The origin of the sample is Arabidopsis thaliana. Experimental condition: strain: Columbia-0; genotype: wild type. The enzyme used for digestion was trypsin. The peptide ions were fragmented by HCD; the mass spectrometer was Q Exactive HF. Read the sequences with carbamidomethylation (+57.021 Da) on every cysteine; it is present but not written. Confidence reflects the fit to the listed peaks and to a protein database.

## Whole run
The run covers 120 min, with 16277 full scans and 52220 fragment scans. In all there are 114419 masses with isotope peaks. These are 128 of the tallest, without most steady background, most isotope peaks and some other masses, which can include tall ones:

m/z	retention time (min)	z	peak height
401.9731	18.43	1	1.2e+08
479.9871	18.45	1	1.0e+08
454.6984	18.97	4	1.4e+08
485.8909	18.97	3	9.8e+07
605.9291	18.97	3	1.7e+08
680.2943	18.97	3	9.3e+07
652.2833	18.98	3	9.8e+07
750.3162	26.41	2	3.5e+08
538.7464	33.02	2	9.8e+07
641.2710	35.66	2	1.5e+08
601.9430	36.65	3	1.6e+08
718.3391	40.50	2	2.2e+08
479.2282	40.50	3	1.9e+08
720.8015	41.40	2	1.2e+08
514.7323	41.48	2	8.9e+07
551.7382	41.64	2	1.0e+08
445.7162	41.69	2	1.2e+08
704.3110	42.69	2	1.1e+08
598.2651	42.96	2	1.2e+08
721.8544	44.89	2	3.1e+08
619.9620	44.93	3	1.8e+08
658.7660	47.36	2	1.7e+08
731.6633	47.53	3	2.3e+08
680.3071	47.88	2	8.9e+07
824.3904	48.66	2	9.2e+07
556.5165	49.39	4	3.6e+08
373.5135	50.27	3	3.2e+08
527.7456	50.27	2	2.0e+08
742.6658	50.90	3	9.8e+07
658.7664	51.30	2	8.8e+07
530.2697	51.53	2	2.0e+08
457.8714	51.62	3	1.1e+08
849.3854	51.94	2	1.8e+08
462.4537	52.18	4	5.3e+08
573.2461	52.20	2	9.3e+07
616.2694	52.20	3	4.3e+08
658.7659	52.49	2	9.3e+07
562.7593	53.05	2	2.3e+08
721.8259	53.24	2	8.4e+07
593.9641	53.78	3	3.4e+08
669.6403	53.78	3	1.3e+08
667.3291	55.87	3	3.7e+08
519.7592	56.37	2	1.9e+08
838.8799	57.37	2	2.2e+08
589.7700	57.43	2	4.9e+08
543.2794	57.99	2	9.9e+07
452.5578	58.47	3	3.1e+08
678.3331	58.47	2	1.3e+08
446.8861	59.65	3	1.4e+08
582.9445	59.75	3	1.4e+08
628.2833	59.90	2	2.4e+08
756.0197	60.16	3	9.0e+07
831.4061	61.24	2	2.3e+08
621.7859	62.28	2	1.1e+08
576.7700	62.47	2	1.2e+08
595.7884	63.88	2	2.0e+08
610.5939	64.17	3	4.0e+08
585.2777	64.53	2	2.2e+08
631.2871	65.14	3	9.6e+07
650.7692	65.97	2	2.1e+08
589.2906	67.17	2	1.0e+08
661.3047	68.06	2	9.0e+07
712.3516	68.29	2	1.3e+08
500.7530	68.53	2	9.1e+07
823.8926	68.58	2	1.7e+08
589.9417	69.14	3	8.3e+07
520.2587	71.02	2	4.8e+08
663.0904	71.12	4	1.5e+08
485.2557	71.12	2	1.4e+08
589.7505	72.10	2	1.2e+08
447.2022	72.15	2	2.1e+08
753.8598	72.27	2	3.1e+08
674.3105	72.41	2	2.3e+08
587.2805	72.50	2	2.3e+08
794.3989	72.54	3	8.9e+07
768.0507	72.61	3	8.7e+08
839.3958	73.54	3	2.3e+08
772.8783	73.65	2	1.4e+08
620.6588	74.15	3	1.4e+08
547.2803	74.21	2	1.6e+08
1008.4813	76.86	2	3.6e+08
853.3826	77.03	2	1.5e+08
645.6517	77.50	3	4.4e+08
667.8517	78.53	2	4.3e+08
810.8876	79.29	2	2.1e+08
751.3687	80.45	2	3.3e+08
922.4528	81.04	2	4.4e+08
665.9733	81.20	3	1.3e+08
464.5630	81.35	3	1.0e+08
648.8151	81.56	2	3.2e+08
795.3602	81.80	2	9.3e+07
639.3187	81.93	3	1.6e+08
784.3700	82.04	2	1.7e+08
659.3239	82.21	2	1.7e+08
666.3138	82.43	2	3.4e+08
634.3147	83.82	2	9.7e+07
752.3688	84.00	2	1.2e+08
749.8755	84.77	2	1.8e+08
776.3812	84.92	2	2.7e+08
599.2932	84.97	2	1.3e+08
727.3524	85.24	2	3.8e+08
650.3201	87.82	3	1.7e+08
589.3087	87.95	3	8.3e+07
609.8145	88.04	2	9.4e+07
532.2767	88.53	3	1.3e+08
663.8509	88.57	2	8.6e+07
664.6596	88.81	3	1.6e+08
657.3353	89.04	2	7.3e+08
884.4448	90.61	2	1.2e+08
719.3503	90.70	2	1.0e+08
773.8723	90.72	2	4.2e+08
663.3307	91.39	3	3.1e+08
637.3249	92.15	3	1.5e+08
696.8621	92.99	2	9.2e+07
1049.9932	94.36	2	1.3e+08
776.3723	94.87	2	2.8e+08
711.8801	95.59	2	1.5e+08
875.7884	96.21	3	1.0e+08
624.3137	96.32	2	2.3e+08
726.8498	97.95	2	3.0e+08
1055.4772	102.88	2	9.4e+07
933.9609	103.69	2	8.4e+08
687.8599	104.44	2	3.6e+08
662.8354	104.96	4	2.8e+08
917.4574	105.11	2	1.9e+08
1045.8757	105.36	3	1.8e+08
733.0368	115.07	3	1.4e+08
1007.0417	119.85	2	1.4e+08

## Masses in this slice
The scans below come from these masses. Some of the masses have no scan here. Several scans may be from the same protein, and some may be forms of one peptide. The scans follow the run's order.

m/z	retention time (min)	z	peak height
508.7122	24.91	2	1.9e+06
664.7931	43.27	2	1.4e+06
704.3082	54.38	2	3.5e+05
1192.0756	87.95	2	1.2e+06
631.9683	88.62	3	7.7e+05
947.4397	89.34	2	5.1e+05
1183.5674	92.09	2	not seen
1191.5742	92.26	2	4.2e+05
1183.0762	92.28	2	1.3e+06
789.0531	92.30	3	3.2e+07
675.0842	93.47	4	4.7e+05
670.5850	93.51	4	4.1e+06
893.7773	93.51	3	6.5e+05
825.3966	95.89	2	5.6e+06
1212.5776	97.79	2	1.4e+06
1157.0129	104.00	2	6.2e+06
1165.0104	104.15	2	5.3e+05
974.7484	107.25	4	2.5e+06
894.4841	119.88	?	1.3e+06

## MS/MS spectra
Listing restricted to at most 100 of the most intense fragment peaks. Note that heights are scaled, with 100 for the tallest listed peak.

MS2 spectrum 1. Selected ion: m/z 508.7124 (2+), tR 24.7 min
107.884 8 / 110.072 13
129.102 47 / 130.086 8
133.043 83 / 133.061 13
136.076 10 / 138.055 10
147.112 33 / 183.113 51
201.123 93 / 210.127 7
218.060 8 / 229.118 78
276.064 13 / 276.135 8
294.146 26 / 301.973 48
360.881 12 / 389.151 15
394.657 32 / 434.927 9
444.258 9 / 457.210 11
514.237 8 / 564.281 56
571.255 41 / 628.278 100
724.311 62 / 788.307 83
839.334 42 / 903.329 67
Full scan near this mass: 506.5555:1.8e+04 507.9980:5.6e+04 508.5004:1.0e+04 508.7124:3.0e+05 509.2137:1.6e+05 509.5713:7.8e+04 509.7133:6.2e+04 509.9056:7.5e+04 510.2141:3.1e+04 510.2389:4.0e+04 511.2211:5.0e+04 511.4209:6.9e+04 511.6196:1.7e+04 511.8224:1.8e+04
Assignment: LDCGGGYM[Oxidation]K
Posterior probability: 0.99
Source protein: Calreticulin-1 (CRT1, O04151) (or a close relative)
Fragment assignments: y1 +K (147.112) | y2 +M[Oxidation] (294.146) | y3 +Y (457.210) | y4 +G (514.237) | y5 +G (571.255) | y6 +G (628.278) | y7 +C (788.307) | y7++ (394.657) | y8 +D (903.329) | b2 +LD (229.118) | b3 +C (389.151) | y1-H2O (129.102) | y1-NH3 (130.086) | y2-H2O (276.135) | y6-CH4SO (564.281) | y7-CH4SO (724.311) | y8-CH4SO (839.334) | a2 (201.123) | int CG (218.060) | int DC (276.064) | Imm-C(cam) (133.043) | Imm-Y (136.076)

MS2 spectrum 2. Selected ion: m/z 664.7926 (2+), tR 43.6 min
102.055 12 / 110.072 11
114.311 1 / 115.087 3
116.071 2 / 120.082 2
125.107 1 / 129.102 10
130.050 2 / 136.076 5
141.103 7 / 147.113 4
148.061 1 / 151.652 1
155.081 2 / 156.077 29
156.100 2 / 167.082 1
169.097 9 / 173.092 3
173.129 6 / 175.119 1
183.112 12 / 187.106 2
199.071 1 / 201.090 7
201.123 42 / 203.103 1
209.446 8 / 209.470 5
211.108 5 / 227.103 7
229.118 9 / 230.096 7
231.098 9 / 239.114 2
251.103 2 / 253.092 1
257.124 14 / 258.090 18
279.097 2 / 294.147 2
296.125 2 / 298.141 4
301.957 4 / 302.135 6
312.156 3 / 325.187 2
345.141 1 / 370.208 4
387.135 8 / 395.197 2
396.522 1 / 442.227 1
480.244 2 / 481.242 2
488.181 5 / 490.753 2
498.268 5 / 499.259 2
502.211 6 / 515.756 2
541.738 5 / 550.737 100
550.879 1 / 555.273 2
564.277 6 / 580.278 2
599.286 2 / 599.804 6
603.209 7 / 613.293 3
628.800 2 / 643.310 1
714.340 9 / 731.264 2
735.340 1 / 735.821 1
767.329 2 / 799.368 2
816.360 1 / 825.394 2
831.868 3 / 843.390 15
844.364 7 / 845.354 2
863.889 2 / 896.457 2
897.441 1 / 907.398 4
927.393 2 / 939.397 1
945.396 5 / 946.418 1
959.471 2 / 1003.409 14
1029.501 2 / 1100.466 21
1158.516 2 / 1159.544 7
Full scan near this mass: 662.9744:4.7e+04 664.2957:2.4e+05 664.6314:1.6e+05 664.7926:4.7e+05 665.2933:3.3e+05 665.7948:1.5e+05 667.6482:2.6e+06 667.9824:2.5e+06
Assignment: EVPCETDQLTH
Posterior probability: 0.99
Source protein: Calreticulin-1 (CRT1, O04151)
Fragment assignments: y1 +H (156.077) | y2 +T (257.124) | y3 +L (370.208) | y4 +Q (498.268) | y5 +D (613.293) | y6 +T (714.340) | y7 +E (843.390) | y8 +C (1003.409) | y8++ (502.211) | y9 +P (1100.466) | y9++ (550.737) | b2 +EV (229.118) | y2-H2O (239.114) | y4-NH3 (481.242) | y5-H2O++ (298.141) | b2-H2O (211.108) | a1 (102.055) | a2 (201.123) | int ET-CO (203.103) | int PC-CO (230.096) | int ET (231.098) | int PC (258.090) | int TDQ (345.141) | int PCE (387.135) | int PCET (488.181) | int PCETD (603.209) | int PCETDQ (731.264) | Imm-H (110.072)

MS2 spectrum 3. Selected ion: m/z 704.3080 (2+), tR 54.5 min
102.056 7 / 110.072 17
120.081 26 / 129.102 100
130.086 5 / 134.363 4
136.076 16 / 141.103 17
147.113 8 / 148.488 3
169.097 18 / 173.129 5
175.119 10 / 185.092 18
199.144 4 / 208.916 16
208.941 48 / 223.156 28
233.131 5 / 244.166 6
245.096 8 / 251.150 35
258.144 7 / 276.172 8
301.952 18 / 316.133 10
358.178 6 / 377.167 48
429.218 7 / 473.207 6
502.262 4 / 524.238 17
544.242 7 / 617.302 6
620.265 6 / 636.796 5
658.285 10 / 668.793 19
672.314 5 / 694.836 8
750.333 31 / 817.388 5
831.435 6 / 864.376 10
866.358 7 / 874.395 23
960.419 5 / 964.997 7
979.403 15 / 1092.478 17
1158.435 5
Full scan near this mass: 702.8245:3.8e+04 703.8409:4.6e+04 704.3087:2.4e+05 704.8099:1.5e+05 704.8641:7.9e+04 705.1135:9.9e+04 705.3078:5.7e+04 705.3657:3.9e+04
Assignment: APM[Oxidation]IDNPEFKDD
Posterior probability: 0.99
Source protein: Calreticulin-1 (CRT1, O04151)
Fragment assignments: y3 +KDD (377.167) | y4 +F (524.238) | y6 +PE (750.333) | y7 +N (864.376) | y8 +D (979.403) | y9 +I (1092.478) | y10++ +M[Oxidation] (620.265) | y11++ +P (668.793) | b2 +AP (169.097) | b3 +M[Oxidation] (316.133) | b4 +I (429.218) | b5 +D (544.242) | b6 +N (658.285) | y11-CH4SO++ (636.796) | a2 (141.103) | precursor-CH4SO++ (672.314) | int PM[Oxidation]I (358.178) | int PM[Oxidation]ID (473.207) | Imm-E (102.056) | Imm-F (120.081)

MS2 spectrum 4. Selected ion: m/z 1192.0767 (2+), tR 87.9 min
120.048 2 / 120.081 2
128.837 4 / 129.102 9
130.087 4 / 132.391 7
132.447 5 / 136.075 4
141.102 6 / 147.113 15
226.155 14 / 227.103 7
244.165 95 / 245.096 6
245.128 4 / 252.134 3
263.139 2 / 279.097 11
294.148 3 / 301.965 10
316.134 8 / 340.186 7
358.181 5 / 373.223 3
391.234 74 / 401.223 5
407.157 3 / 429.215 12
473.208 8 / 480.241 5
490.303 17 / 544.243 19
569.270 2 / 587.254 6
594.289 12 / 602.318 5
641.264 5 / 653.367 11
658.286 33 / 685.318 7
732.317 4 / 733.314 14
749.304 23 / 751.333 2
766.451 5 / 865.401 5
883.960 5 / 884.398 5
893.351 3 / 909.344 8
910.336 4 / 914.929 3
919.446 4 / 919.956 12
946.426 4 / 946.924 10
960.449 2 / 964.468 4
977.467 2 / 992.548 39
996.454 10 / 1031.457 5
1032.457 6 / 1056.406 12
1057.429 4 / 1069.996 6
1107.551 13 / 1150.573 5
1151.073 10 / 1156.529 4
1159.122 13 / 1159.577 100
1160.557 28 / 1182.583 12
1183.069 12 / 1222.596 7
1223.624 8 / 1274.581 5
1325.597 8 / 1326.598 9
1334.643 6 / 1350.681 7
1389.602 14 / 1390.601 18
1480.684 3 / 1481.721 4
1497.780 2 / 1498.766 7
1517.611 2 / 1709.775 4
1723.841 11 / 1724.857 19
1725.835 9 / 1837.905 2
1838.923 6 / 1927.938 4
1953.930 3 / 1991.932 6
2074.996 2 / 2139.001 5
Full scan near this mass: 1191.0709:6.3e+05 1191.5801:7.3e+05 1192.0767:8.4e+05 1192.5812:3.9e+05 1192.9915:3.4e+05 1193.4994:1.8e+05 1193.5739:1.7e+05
Assignment: APM[Oxidation]IDNPEFKDDPELYVFPK isolated at M+2
Posterior probability: 0.99
Source protein: Calreticulin-1 (CRT1, O04151)
Fragment assignments: y1 +K (147.113) | y2 +P (244.165) | y3 +F (391.234) | y4 +V (490.303) | y5 +Y (653.367) | y6 +L (766.451) | y8 +PE (992.548) | y10 +DD (1222.596) | y11 +K (1350.681) | y12 +F (1497.780) | y14 +PE (1723.841) | y15 +N (1837.905) | y15++ (919.446) | b3 +APM[Oxidation] (316.134) | b4 +I (429.215) | b5 +D (544.243) | b6 +N (658.286) | b8 +PE (884.398) | b9 +F (1031.457) | b11 +KD (1274.581) | b12 +D (1389.602) | b16++ (946.426) | y1-H2O (129.102) | y1-NH3 (130.087) | y2-H2O (226.155) | y3-H2O (373.223) | b3-CH4SO (252.134) | b6-CH4SO (594.289) | b6-NH3 (641.264) | b12-CH4SO (1325.597) | a2 (141.102) | a4 (401.223) | int PE (227.103) | int PM[Oxidation] (245.096) | int FP (245.128) | int YV (263.139) | int PEL (340.186) | int PM[Oxidation]I (358.181) | int PM[Oxidation]ID (473.208) | int PM[Oxidation]IDN (587.254) | int PELYV (602.318) | int PEFKDD (732.317) | Imm-F (120.081) | Imm-Y (136.075) | int PEFKDD isotope (733.314) | b16++ isotope (946.924) | b9 isotope (1032.457) | b12-CH4SO isotope (1326.598) | b12 isotope (1390.601) | y14 isotope (1724.857) | y15 isotope (1838.923)

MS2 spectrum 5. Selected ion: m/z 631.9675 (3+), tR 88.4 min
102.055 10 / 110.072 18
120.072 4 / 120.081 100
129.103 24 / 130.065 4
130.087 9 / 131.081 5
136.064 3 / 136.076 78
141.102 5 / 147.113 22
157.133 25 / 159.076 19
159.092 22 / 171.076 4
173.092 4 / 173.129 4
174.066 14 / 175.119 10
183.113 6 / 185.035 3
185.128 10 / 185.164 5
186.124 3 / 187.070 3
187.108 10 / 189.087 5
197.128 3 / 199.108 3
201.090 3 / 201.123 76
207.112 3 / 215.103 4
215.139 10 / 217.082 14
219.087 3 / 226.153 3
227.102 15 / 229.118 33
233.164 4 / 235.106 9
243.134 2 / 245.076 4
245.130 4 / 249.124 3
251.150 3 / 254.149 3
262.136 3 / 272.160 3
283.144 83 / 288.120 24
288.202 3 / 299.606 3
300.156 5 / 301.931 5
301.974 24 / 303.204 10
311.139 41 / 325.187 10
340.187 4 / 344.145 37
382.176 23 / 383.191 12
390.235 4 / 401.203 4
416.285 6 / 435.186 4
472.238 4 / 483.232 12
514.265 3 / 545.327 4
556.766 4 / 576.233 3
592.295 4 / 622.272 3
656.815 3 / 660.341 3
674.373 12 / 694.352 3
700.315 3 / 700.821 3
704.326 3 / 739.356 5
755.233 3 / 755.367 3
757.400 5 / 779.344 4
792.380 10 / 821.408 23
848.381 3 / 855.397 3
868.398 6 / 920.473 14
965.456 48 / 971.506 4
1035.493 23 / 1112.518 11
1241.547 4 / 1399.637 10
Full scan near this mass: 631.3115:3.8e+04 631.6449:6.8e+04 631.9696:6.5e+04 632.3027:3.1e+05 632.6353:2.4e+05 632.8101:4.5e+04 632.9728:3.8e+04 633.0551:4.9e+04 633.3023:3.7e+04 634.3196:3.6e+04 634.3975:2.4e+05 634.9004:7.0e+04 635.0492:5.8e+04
Assignment: FYAISAEFPEFSN[Deamidated]KDK
Posterior probability: 0.98
Source protein: Calreticulin-1 (CRT1, O04151) (or a close relative)
Fragment assignments: y1 +K (147.113) | y2 +D (262.136) | y3 +K (390.235) | y5 +SN[Deamidated] (592.295) | y6 +F (739.356) | y7 +E (868.398) | y8 +P (965.456) | y8++ (483.232) | y9 +F (1112.518) | y9++ (556.766) | y10 +E (1241.547) | y11++ +A (656.815) | y12 +S (1399.637) | y12++ (700.315) | y14++ +AI (792.380) | b2 +FY (311.139) | b3 +A (382.176) | y1-H2O (129.103) | y1-NH3 (130.087) | y3-NH3++ (187.108) | a2 (283.144) | int SA-CO (131.081) | int AI-CO (157.133) | int SA (159.076) | int IS-CO (173.129) | int IS-H2O (183.113) | int AI (185.128) | int PE-CO (199.108) | int IS (201.123) | int YA-CO (207.112) | int PE (227.102) | int YA (235.106) | int FP (245.130) | int AIS-H2O (254.149) | int AIS (272.160) | int SAE (288.120) | int ISAE (401.203) | int SAEF (435.186) | int PEFSN[Deamidated] (576.233) | int PEFSN[Deamidated]K (704.326) | Imm-E (102.055) | Imm-F (120.081) | Imm-Y (136.076) | y12++ isotope (700.821)

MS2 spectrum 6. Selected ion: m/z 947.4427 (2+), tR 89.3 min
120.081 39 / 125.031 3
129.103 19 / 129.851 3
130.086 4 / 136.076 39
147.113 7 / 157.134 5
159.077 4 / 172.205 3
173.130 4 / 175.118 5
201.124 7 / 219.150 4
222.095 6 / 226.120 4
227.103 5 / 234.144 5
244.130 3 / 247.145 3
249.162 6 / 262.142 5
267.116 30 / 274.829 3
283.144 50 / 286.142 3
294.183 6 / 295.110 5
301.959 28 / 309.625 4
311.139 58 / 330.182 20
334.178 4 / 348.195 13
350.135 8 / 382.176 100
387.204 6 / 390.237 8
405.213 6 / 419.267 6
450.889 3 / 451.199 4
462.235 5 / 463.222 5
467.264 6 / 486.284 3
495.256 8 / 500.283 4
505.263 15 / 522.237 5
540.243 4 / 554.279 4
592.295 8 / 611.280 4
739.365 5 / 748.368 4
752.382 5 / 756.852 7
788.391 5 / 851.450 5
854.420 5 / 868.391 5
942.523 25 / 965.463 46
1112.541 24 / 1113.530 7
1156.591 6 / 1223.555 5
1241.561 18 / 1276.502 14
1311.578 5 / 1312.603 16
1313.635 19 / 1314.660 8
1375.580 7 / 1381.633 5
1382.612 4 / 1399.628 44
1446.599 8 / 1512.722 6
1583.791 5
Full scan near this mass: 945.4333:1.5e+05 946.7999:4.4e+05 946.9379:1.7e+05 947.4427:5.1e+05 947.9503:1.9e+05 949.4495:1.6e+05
Same neutral mass as scan 5, in a different charge state. Recurring here: scan 5's y3, y5, y6, y7, y8, y9, y10 and y12.
Assignment: FYAISAEFPEFSN[Deamidated]KDK
Posterior probability: 0.99
Source protein: Calreticulin-1 (CRT1, O04151) (or a close relative)
Fragment assignments: y1 +K (147.113) | y2 +D (262.142) | y3 +K (390.237) | y4 +N[Deamidated] (505.263) | y5 +S (592.295) | y6 +F (739.365) | y7 +E (868.391) | y8 +P (965.463) | y9 +F (1112.541) | y10 +E (1241.561) | y11 +A (1312.603) | y12 +S (1399.628) | y13 +I (1512.722) | y13++ (756.852) | b2 +FY (311.139) | b3 +A (382.176) | b4 +I (495.256) | y1-H2O (129.103) | y1-NH3 (130.086) | y2-H2O (244.130) | y10-H2O (1223.555) | y12-H2O (1381.633) | y12-NH3 (1382.612) | a2 (283.144) | a4 (467.264) | int SA (159.077) | int IS-CO (173.130) | int IS (201.124) | int PE (227.103) | int YAI (348.195) | int FSN[Deamidated] (350.135) | Imm-F (120.081) | Imm-Y (136.076)

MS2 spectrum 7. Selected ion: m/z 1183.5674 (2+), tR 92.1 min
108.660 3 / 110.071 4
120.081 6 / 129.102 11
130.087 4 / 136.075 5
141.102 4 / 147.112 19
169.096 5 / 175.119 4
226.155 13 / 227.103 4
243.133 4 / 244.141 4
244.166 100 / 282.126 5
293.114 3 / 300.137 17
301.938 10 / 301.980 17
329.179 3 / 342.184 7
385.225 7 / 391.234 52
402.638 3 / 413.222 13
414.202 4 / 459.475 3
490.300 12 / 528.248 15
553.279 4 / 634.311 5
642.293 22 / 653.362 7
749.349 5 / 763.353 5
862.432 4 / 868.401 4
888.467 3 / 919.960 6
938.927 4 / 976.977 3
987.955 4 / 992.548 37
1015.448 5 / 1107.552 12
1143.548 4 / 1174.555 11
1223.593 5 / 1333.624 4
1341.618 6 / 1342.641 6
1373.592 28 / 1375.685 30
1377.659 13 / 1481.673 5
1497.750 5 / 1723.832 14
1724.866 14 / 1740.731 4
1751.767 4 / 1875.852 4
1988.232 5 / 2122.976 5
Assignment: APMIDNPEFKDDPELYVFPK isolated at M+1
Posterior probability: 0.90
Source protein: Calreticulin-1 (CRT1, O04151)
Fragment assignments: y1 +K (147.112) | y2 +P (244.166) | y3 +F (391.234) | y4 +V (490.300) | y5 +Y (653.362) | y8 +PEL (992.548) | y9 +D (1107.552) | y12 +FKD (1497.750) | y14 +PE (1723.832) | y14++ (862.432) | y16++ +DN (976.977) | b2 +AP (169.096) | b3 +M (300.137) | b4 +I (413.222) | b5 +D (528.248) | b6 +N (642.293) | b8 +PE (868.401) | b9 +F (1015.448) | b10 +K (1143.548) | b12 +DD (1373.592) | b16 (1875.852) | b17++ +V (987.955) | y1-H2O (129.102) | y1-NH3 (130.087) | y2-H2O (226.155) | b3-H2O (282.126) | a2 (141.102) | a4 (385.225) | precursor-NH3++ (1174.555) | int PE (227.103) | int EL (243.133) | int PMI (342.184) | Imm-F (120.081) | Imm-Y (136.075)

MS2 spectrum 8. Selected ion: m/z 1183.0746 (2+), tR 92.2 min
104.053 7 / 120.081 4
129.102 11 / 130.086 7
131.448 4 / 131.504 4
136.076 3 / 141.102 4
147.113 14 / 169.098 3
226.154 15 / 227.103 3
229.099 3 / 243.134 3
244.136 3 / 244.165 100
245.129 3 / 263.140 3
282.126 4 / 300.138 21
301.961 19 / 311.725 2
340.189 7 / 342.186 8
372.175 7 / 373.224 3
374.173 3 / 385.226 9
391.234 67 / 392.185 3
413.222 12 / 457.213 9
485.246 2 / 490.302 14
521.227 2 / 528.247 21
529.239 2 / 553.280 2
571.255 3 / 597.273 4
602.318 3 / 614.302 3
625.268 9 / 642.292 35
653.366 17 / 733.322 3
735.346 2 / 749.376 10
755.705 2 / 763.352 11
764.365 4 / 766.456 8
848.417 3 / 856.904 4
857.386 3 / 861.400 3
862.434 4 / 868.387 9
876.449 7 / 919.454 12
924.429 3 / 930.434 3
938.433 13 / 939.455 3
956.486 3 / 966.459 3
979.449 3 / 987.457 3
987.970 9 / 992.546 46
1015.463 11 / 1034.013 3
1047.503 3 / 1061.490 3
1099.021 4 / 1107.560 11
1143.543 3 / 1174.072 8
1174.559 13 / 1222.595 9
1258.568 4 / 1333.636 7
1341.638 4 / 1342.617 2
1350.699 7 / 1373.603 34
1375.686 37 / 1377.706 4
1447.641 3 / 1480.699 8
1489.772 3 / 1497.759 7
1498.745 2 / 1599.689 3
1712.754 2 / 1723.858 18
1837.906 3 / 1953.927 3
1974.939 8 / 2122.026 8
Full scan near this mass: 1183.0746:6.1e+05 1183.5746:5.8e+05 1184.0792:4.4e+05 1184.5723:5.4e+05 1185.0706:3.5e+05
Assignment: APMIDNPEFKDDPELYVFPK
Posterior probability: 0.99
Source protein: Calreticulin-1 (CRT1, O04151)
Fragment assignments: y1 +K (147.113) | y2 +P (244.165) | y3 +F (391.234) | y4 +V (490.302) | y5 +Y (653.366) | y6 +L (766.456) | y8 +PE (992.546) | y9 +D (1107.560) | y10 +D (1222.595) | y11 +K (1350.699) | y12 +F (1497.759) | y12++ (749.376) | y14 +PE (1723.858) | y14++ (862.434) | y15 +N (1837.906) | y15++ (919.454) | y18++ +MID (1099.021) | b2 +AP (169.098) | b3 +M (300.138) | b4 +I (413.222) | b5 +D (528.247) | b6 +N (642.292) | b8 +PE (868.387) | b9 +F (1015.463) | b10 +K (1143.543) | b11 +D (1258.568) | b12 +D (1373.603) | b14 +PE (1599.689) | b15 +L (1712.754) | b15++ (856.904) | b16++ +Y (938.433) | b17 +V (1974.939) | b17++ (987.970) | b18 +F (2122.026) | b18++ (1061.490) | y1-H2O (129.102) | y1-NH3 (130.086) | y2-H2O (226.154) | y3-H2O (373.224) | b3-H2O (282.126) | b6-NH3 (625.268) | b17-NH3++ (979.449) | a2 (141.102) | a4 (385.226) | a9 (987.457) | precursor-H2O++ (1174.072) | precursor-NH3++ (1174.559) | int PE (227.103) | int PM (229.099) | int EL (243.134) | int FP (245.129) | int YV (263.140) | int PEL (340.189) | int PMI (342.186) | int PEF (374.173) | int PMID (457.213) | int PMIDN (571.255) | int PELYV (602.318) | Imm-M (104.053) | Imm-F (120.081) | Imm-Y (136.076)

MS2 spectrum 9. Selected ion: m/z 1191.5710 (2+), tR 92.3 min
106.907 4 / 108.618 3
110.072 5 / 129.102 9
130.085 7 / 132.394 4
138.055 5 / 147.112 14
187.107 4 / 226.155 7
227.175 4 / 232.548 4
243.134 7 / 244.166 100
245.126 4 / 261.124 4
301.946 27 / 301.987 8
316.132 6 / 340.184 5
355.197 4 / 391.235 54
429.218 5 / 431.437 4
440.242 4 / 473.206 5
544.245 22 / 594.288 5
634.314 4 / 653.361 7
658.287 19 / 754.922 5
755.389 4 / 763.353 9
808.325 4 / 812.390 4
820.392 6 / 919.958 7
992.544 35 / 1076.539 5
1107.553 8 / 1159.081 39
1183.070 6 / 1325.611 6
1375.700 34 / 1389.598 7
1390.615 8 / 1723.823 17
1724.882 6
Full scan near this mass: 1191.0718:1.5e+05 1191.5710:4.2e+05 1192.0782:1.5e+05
Assignment: APM[Oxidation]IDNPEFKDDPELYVFPK isolated at M+1
Posterior probability: 0.99
Source protein: Calreticulin-1 (CRT1, O04151)
Fragment assignments: y1 +K (147.112) | y2 +P (244.166) | y3 +F (391.235) | y5 +YV (653.361) | y8 +PEL (992.544) | b3 +APM[Oxidation] (316.132) | b4 +I (429.218) | b5 +D (544.245) | b6 +N (658.287) | b12 (1389.598) | y1-H2O (129.102) | y1-NH3 (130.085) | y2-H2O (226.155) | b6-CH4SO (594.288) | int EL (243.134) | int M[Oxidation]I (261.124) | int PEL (340.184) | int PM[Oxidation]ID (473.206)

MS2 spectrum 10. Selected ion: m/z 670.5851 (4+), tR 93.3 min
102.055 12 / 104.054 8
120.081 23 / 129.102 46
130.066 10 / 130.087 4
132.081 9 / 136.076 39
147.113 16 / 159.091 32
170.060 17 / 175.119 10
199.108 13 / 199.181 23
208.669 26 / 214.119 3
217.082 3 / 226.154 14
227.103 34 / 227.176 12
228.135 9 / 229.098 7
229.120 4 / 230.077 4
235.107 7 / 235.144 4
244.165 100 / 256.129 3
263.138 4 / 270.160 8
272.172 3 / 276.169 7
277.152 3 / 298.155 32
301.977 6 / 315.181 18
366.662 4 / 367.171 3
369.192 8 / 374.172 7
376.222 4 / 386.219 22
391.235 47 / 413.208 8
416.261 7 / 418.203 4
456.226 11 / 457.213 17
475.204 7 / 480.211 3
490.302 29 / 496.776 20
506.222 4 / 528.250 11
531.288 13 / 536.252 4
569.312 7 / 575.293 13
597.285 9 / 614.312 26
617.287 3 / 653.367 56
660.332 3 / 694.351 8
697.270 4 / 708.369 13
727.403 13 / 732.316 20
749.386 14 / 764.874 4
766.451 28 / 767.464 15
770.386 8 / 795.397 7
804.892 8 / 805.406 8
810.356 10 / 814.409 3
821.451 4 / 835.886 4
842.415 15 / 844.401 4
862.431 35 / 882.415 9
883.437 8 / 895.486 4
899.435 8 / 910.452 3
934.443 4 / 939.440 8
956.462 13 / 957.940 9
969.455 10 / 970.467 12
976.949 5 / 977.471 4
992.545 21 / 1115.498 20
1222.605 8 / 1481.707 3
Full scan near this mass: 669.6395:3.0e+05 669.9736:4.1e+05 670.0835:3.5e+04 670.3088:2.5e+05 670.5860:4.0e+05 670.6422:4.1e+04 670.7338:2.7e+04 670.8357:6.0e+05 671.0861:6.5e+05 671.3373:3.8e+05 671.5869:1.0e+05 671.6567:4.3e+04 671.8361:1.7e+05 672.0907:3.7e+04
Compared with scan 8, the neutral mass is about 314.18 Da heavier. Recurring here: that scan's y3, y4, y5, y6, y8, y10, y12++ and y14++. Moved by the same mass: that scan's b3 to 614.312 (b5 here), b4 to 727.403 (b6 here), b5 to 842.415 (b7 here), b6 to 956.462 (b8 here).
Assignment: WKAPMIDNPEFKDDPELYVFPK
Posterior probability: 0.99
Source protein: Calreticulin-1 (CRT1, O04151)
Fragment assignments: y1 +K (147.113) | y2 +P (244.165) | y3 +F (391.235) | y4 +V (490.302) | y5 +Y (653.367) | y6 +L (766.451) | y7 +E (895.486) | y8 +P (992.545) | y8++ (496.776) | y10 +DD (1222.605) | y12++ +FK (749.386) | y14++ +PE (862.431) | y14+++ (575.293) | b2 +WK (315.181) | b3 +A (386.219) | b5 +PM (614.312) | b6 +I (727.403) | b7 +D (842.415) | b8 +N (956.462) | b14++ (844.401) | y1-H2O (129.102) | y1-NH3 (130.087) | y2-H2O (226.154) | y13-H2O++ (804.892) | y15-H2O++ (910.452) | b2-NH3 (298.155) | b3-NH3 (369.192) | b5-NH3 (597.285) | b8-NH3 (939.440) | b14-NH3++ (835.886) | int PE-CO (199.108) | int PE (227.103) | int PM (229.098) | int ID (229.120) | int DN (230.077) | int YV-CO (235.144) | int YV (263.138) | int FK (276.169) | int LY (277.152) | int PEF (374.172) | int LYV (376.222) | int PMID (457.213) | int FKDD (506.222) | int PEFKDD (732.316) | Imm-E (102.055) | Imm-M (104.054) | Imm-F (120.081) | Imm-Y (136.076) | Imm-W (159.091)
Looks chimeric with: QHEGDLEASASSTYDLQR (3+), giving y1 (175.119) | y3 (416.261) | y4 (531.288) | y5 (694.351) | y6 (795.397)

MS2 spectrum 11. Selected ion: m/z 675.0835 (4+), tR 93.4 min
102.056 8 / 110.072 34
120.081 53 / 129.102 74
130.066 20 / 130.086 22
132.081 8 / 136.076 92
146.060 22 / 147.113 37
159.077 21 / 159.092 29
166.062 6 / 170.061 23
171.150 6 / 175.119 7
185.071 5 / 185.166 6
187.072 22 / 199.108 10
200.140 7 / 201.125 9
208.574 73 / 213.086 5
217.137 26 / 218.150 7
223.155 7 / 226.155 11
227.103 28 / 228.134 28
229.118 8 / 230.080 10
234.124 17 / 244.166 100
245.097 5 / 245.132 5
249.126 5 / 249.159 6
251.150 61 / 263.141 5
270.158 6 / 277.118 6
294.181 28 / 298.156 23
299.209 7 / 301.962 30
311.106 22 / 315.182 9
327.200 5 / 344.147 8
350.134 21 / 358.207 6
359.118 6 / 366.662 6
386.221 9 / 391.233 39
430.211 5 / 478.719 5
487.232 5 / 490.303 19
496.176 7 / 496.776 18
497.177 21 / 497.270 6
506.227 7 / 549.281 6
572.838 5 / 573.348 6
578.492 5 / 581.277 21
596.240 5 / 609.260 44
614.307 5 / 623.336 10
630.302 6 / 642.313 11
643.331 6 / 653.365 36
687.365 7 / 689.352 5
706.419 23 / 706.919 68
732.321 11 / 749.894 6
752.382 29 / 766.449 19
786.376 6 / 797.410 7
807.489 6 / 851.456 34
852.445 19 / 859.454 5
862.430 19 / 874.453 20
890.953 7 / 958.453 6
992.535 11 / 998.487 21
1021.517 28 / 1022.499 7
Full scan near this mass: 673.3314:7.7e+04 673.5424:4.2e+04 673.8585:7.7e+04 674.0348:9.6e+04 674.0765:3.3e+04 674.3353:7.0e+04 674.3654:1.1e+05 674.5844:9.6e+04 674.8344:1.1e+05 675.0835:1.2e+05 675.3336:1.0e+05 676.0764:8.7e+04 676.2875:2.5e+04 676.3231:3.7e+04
Assignment: WKAPM[Oxidation]IDNPEFKDDPELYVFPK isolated at M+2
Posterior probability: 0.70
Competing matches: WKAPM[Oxidation]IDN[Deamidated]PEFKDDPELYVFPK isolated at M+1, probability 0.25
Either deamidation, or the instrument picked a heavier isotope.
Source protein: Calreticulin-1 (CRT1, O04151)
Fragment assignments, assuming the first: y1 +K (147.113) | y2 +P (244.166) | y3 +F (391.233) | y4 +V (490.303) | y5 +Y (653.365) | y6 +L (766.449) | y8 +PE (992.535) | y8++ (496.776) | y14++ (862.430) | b2 +WK (315.182) | b3 +A (386.221) | b5 +PM[Oxidation] (630.302) | y1-H2O (129.102) | y1-NH3 (130.086) | y2-H2O (226.155) | b2-NH3 (298.156) | int FKDD (506.227) | int PEFKDD (732.321) | Imm-E (102.056) | Imm-F (120.081) | Imm-Y (136.076) | Imm-W (159.092)

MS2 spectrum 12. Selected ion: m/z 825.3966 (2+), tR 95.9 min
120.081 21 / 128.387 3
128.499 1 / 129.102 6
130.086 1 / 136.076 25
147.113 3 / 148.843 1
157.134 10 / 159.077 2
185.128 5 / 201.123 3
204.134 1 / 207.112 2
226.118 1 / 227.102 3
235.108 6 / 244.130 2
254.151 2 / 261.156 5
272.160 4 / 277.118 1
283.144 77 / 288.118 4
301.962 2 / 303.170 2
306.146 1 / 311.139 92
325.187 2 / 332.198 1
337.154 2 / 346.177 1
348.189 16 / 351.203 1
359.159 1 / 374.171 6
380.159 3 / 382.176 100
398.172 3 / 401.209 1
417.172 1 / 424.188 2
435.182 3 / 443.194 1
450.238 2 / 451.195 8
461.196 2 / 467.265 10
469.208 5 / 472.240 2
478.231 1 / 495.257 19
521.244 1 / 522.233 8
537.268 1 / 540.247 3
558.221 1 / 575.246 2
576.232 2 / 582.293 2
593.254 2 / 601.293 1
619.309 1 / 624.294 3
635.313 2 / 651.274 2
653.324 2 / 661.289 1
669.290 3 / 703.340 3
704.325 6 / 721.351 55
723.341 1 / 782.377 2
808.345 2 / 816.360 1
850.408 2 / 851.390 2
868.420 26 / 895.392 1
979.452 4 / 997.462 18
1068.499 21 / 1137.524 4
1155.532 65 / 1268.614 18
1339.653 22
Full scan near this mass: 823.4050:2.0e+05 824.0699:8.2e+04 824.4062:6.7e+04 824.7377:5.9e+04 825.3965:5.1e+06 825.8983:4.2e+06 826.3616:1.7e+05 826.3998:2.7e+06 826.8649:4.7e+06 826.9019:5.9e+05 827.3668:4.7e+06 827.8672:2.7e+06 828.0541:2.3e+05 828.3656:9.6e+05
Relative to scan 6, this peptide measures about 244.09 Da lighter. The peaks in common include scan 6's b2, b3, b4 and y1. Moved by the same mass: scan 6's y7 to 624.294 (y5 here), y10 to 997.462 (y8 here), y11 to 1068.499 (y9 here), y13 to 1268.614 (y11 here).
Assignment: FYAISAEFPEFSNK
Posterior probability: 0.99
Source protein: Calreticulin-1 (CRT1, O04151) (or a close relative)
Fragment assignments: y1 +K (147.113) | y2 +N (261.156) | y3 +S (348.189) | y5 +EF (624.294) | y6 +P (721.351) | y7 +F (868.420) | y8 +E (997.462) | y9 +A (1068.499) | y11 +IS (1268.614) | y12 +A (1339.653) | b2 +FY (311.139) | b3 +A (382.176) | b4 +I (495.257) | b5 +S (582.293) | b6 +A (653.324) | b7 +E (782.377) | b10 +FPE (1155.532) | y1-H2O (129.102) | y1-NH3 (130.086) | y2-NH3 (244.130) | y4-NH3 (478.231) | y6-H2O (703.340) | y6-NH3 (704.325) | y7-H2O (850.408) | y7-NH3 (851.390) | y8-H2O (979.452) | b6-H2O (635.313) | b10-H2O (1137.524) | a2 (283.144) | a4 (467.265) | int AI-CO (157.134) | int SA (159.077) | int AI (185.128) | int IS (201.123) | int YA-CO (207.112) | int PE (227.102) | int YA (235.108) | int AIS-H2O (254.151) | int AIS (272.160) | int EF (277.118) | int SAE (288.118) | int EFP (374.171) | int PEFSN (575.246) | Imm-F (120.081) | Imm-Y (136.076)

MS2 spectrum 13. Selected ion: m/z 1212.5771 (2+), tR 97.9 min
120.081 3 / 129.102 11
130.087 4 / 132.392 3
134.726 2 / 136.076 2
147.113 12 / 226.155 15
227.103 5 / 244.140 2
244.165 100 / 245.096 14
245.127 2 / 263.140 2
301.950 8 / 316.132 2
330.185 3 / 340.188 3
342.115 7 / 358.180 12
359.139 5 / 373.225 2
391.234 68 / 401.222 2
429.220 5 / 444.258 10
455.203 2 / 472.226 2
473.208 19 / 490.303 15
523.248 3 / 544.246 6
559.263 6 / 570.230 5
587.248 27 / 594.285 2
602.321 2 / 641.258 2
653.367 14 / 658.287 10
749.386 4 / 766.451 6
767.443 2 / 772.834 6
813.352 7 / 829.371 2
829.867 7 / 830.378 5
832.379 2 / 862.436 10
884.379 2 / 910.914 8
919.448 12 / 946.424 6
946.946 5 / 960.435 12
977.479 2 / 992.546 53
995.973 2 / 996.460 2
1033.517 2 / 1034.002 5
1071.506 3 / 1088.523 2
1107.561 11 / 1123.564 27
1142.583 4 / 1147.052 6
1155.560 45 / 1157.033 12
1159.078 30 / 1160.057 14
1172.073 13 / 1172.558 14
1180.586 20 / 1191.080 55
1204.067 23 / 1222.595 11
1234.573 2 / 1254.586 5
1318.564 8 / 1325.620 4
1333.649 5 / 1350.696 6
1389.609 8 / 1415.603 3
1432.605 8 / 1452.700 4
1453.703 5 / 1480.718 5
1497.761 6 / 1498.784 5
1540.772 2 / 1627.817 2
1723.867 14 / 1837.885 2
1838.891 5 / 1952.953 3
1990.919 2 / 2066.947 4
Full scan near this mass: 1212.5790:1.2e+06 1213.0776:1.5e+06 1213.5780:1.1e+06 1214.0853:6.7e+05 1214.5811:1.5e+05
Against scan 8, this peptide measures about 59.01 Da heavier. Recurring here: scan 8's y10, y11, y12, y12++, y14, y14++, y15 and y15++. Moved by the same mass: that scan's b3 to 359.139, b4 to 472.226, b5 to 587.248, b12 to 1432.605.
Assignment: [Carbamyl]-APM[Oxidation]IDNPEFKDDPELYVFPK
Posterior probability: 0.85
Competing matches: another sequence or form, probability 0.15
Source protein: Calreticulin-1 (CRT1, O04151)
Fragment assignments: y1 +K (147.113) | y2 +P (244.165) | y3 +F (391.234) | y4 +V (490.303) | y5 +Y (653.367) | y6 +L (766.451) | y8 +PE (992.546) | y9 +D (1107.561) | y10 +D (1222.595) | y11 +K (1350.696) | y12 +F (1497.761) | y12++ (749.386) | y14 +PE (1723.867) | y14++ (862.436) | y15 +N (1837.885) | y15++ (919.448) | y16 +D (1952.953) | y17++ +I (1033.517) | y19++ +PM[Oxidation] (1155.560) | b3 +[Carbamyl]-APM[Oxidation] (359.139) | b4 +I (472.226) | b5 +D (587.248) | b12 (1432.605) | b14++ +PE (829.867) | y1-H2O (129.102) | y1-NH3 (130.087) | y2-H2O (226.155) | y3-H2O (373.225) | y11-NH3 (1333.649) | y12-NH3 (1480.718) | y19-NH3++ (1147.052) | b5-CH4SO (523.248) | precursor-NH3++ (1204.067) | int PE (227.103) | int PM[Oxidation] (245.096) | int FP (245.127) | int YV (263.140) | int PEL (340.188) | int PM[Oxidation]I (358.180) | int PM[Oxidation]ID (473.208) | int PELYV (602.321) | Imm-F (120.081) | Imm-Y (136.076)

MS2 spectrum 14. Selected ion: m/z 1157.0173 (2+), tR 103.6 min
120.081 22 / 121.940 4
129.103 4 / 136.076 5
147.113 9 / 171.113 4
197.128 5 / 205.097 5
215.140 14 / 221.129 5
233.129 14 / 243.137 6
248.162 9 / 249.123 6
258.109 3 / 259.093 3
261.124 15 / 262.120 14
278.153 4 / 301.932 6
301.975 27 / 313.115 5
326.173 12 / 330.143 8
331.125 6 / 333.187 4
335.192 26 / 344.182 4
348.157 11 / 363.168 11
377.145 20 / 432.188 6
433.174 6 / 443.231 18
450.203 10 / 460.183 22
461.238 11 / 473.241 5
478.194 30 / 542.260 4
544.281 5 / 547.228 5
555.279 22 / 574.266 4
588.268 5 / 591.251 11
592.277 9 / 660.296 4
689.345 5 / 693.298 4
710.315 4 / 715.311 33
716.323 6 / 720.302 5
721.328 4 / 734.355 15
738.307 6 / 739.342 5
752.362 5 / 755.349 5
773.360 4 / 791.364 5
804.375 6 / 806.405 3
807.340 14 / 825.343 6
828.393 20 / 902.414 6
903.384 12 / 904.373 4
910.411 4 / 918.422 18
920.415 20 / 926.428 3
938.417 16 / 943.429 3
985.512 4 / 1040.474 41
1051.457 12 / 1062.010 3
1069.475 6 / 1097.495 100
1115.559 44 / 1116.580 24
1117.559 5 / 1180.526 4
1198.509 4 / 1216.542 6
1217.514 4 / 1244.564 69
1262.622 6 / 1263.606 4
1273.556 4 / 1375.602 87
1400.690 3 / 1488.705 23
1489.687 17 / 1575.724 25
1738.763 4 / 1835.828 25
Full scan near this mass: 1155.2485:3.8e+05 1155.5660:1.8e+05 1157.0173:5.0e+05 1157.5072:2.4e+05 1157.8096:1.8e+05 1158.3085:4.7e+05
Assignment: FGGDTPYSIMFGPDICGYSTK
Posterior probability: 0.99
Source protein: Calreticulin-1 (CRT1, O04151) (or a close relative)
Fragment assignments: y1 +K (147.113) | y2 +T (248.162) | y3 +S (335.192) | y5 +GY (555.279) | y6 +C (715.311) | y7 +I (828.393) | y8 +D (943.429) | y9 +P (1040.474) | y10 +G (1097.495) | y11 +F (1244.564) | y12 +M (1375.602) | y13 +I (1488.705) | y14 +S (1575.724) | y15 +Y (1738.763) | y16 +P (1835.828) | y16++ (918.422) | b2 +FG (205.097) | b3 +G (262.120) | b4 +D (377.145) | b5 +T (478.194) | b7 +PY (738.307) | b8 +S (825.343) | b9 +I (938.417) | b10 +M (1069.475) | b11 +F (1216.542) | b12 +G (1273.556) | y1-H2O (129.103) | b5-H2O (460.183) | b7-H2O (720.302) | b8-H2O (807.340) | b9-H2O (920.415) | b10-H2O (1051.457) | b11-H2O (1198.509) | a5 (450.203) | a7 (710.315) | int PY-CO (233.129) | int PY (261.124) | int PDI (326.173) | int PYS-H2O (330.143) | int GGDT (331.125) | int PYS (348.157) | int PYSI (461.238) | int PYSIM (592.277) | Imm-F (120.081) | Imm-Y (136.076)

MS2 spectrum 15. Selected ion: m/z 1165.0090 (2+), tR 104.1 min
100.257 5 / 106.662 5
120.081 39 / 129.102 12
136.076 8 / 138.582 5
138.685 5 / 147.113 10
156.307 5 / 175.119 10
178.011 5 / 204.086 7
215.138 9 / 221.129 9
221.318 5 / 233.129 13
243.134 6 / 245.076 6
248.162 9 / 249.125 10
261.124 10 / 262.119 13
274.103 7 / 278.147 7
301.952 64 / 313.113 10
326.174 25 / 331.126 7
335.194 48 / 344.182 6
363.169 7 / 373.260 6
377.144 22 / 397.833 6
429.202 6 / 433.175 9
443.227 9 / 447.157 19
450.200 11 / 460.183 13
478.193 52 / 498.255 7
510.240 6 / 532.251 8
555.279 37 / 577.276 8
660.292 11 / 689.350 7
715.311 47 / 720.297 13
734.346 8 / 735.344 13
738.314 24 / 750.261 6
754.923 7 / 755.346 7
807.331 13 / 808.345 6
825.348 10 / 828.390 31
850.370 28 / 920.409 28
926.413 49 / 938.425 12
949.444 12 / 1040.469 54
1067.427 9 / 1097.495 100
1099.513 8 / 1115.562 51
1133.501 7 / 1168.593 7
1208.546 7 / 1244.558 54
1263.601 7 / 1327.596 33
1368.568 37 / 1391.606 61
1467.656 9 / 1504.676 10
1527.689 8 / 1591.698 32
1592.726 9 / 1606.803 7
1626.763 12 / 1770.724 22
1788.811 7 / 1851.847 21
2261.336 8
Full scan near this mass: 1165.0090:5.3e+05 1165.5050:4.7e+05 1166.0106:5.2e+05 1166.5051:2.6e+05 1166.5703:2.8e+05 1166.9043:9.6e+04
Relative to scan 14, this peptide measures about 15.98 Da heavier. The peaks in common include scan 14's y2, y3, y5, y6, y7, y9, y10 and y11. Moved by the same mass, divided by the ion's charge: scan 14's y12 to 1391.606, y13 to 1504.676, y14 to 1591.698, y16 to 1851.847, y16++ to 926.413.
Assignment: FGGDTPYSIM[Oxidation]FGPDICGYSTK
Posterior probability: 0.99
Source protein: Calreticulin-1 (CRT1, O04151) (or a close relative)
Fragment assignments: y1 +K (147.113) | y2 +T (248.162) | y3 +S (335.194) | y4 +Y (498.255) | y5 +G (555.279) | y6 +C (715.311) | y7 +I (828.390) | y9 +PD (1040.469) | y10 +G (1097.495) | y11 +F (1244.558) | y12 +M[Oxidation] (1391.606) | y13 +I (1504.676) | y14 +S (1591.698) | y16 +PY (1851.847) | y16++ (926.413) | b3 +FGG (262.119) | b4 +D (377.144) | b5 +T (478.193) | b7 +PY (738.314) | b8 +S (825.348) | b9 +I (938.425) | y1-H2O (129.102) | y12-CH4SO (1327.596) | b5-H2O (460.183) | b7-H2O (720.297) | b8-H2O (807.331) | b9-H2O (920.409) | b13-H2O (1368.568) | a5 (450.200) | int PY-CO (233.129) | int PY (261.124) | int GDT (274.103) | int PDI (326.174) | int GGDT (331.126) | int PYSIM[Oxidation]F (755.346) | Imm-F (120.081) | Imm-Y (136.076)
Looks chimeric with: AMDEISDTVCCVVDSAELCR (2+), giving y1 (175.119) | b4 (447.157) | y4 (577.276) | y6 (735.344) | y7 (850.370) | y8 (949.444) | y10 (1208.546)

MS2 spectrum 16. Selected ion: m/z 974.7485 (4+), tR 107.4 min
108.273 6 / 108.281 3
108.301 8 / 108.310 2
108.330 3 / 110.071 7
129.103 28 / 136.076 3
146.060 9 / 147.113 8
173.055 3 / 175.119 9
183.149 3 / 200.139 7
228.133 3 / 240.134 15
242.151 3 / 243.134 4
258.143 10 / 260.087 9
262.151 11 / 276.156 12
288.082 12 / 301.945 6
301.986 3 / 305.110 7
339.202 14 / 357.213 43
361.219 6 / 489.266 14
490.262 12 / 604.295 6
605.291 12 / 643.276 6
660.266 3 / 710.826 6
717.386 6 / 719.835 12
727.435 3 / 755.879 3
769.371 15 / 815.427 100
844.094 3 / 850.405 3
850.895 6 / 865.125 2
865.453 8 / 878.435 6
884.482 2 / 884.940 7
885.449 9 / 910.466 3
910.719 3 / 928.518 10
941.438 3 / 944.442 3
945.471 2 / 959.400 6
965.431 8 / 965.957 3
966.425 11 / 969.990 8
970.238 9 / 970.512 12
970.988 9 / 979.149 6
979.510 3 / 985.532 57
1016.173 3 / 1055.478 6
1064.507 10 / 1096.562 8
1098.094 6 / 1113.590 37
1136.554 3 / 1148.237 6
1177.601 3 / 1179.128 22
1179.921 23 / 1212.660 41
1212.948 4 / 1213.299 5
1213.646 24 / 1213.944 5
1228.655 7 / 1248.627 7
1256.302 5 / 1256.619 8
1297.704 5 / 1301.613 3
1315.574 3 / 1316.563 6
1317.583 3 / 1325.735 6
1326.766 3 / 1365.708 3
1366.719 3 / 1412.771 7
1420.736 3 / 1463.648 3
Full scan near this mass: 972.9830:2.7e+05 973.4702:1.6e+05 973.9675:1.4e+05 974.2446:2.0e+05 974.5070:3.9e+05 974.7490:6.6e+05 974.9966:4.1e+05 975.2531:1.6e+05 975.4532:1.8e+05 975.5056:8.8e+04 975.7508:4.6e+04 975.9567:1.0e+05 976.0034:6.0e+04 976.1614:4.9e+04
Assignment: KEVPCETDQLTHVYTFVLRPDATYSILIDNVEK isolated at M+2
Posterior probability: 0.90
Source protein: Calreticulin-1 (CRT1, O04151)
Fragment assignments: y1 +K (147.113) | y2 +E (276.156) | y4 +NV (489.266) | y5 +D (604.295) | y6 +I (717.386) | y12 (1365.708) | y20++ (1179.128) | y21++ +V (1228.655) | y22+++ +H (865.125) | y30+++ (1179.921) | y31+++ +V (1212.948) | b2 +KE (258.143) | b3 +V (357.213) | b8 (959.400) | b11 +QLT (1301.613) | b12++ +H (719.835) | b13++ +V (769.371) | b14++ +Y (850.895) | y1-H2O (129.103) | b2-H2O (240.134) | b3-H2O (339.202) | b12-H2O++ (710.826) | b16-H2O++ (965.957) | b21-NH3++ (1256.619) | precursor-NH3++++ (969.990) | Imm-H (110.071) | Imm-Y (136.076) | y22+++ isotope (865.453) | precursor-NH3++++ isotope (970.238) | y12 isotope (1366.719)

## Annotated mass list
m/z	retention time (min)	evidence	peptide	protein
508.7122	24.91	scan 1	LDCGGGYM[Oxidation]K	CRT1 (or a close relative)
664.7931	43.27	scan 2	EVPCETDQLTH	CRT1
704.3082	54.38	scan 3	APM[Oxidation]IDNPEFKDD	CRT1
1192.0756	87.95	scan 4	APM[Oxidation]IDNPEFKDDPELYVFPK isolated at M+2	CRT1
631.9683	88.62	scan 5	FYAISAEFPEFSN[Deamidated]KDK	CRT1 (or a close relative)
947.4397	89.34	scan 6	FYAISAEFPEFSN[Deamidated]KDK	CRT1 (or a close relative)
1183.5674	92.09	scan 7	APMIDNPEFKDDPELYVFPK isolated at M+1	CRT1
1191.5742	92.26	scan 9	APM[Oxidation]IDNPEFKDDPELYVFPK isolated at M+1	CRT1
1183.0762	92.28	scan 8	APMIDNPEFKDDPELYVFPK	CRT1
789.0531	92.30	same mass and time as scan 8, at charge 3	APMIDNPEFKDDPELYVFPK	CRT1
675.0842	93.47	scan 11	WKAPM[Oxidation]IDNPEFKDDPELYVFPK isolated at M+2 (uncertain)	CRT1
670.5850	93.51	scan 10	WKAPMIDNPEFKDDPELYVFPK	CRT1
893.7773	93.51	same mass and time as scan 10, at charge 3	WKAPMIDNPEFKDDPELYVFPK	CRT1
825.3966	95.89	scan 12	FYAISAEFPEFSNK	CRT1 (or a close relative)
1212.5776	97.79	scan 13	[Carbamyl]-APM[Oxidation]IDNPEFKDDPELYVFPK	CRT1
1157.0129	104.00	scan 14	FGGDTPYSIMFGPDICGYSTK	CRT1 (or a close relative)
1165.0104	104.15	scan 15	FGGDTPYSIM[Oxidation]FGPDICGYSTK	CRT1 (or a close relative)
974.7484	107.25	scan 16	KEVPCETDQLTHVYTFVLRPDATYSILIDNVEK isolated at M+2	CRT1
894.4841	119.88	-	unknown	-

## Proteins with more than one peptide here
- Scans 1, 2, 3, 4, 5, 6, 7, 8, 9, 10, 11, 12, 13, 14, 15 and 16: 9 peptides of Calreticulin-1 (CRT1, O04151). These scans cover residues 77-92, 106-114, 125-145, 162-194 and 293-314 of its 425 residues. 4 of the peptides could also come from a close relative.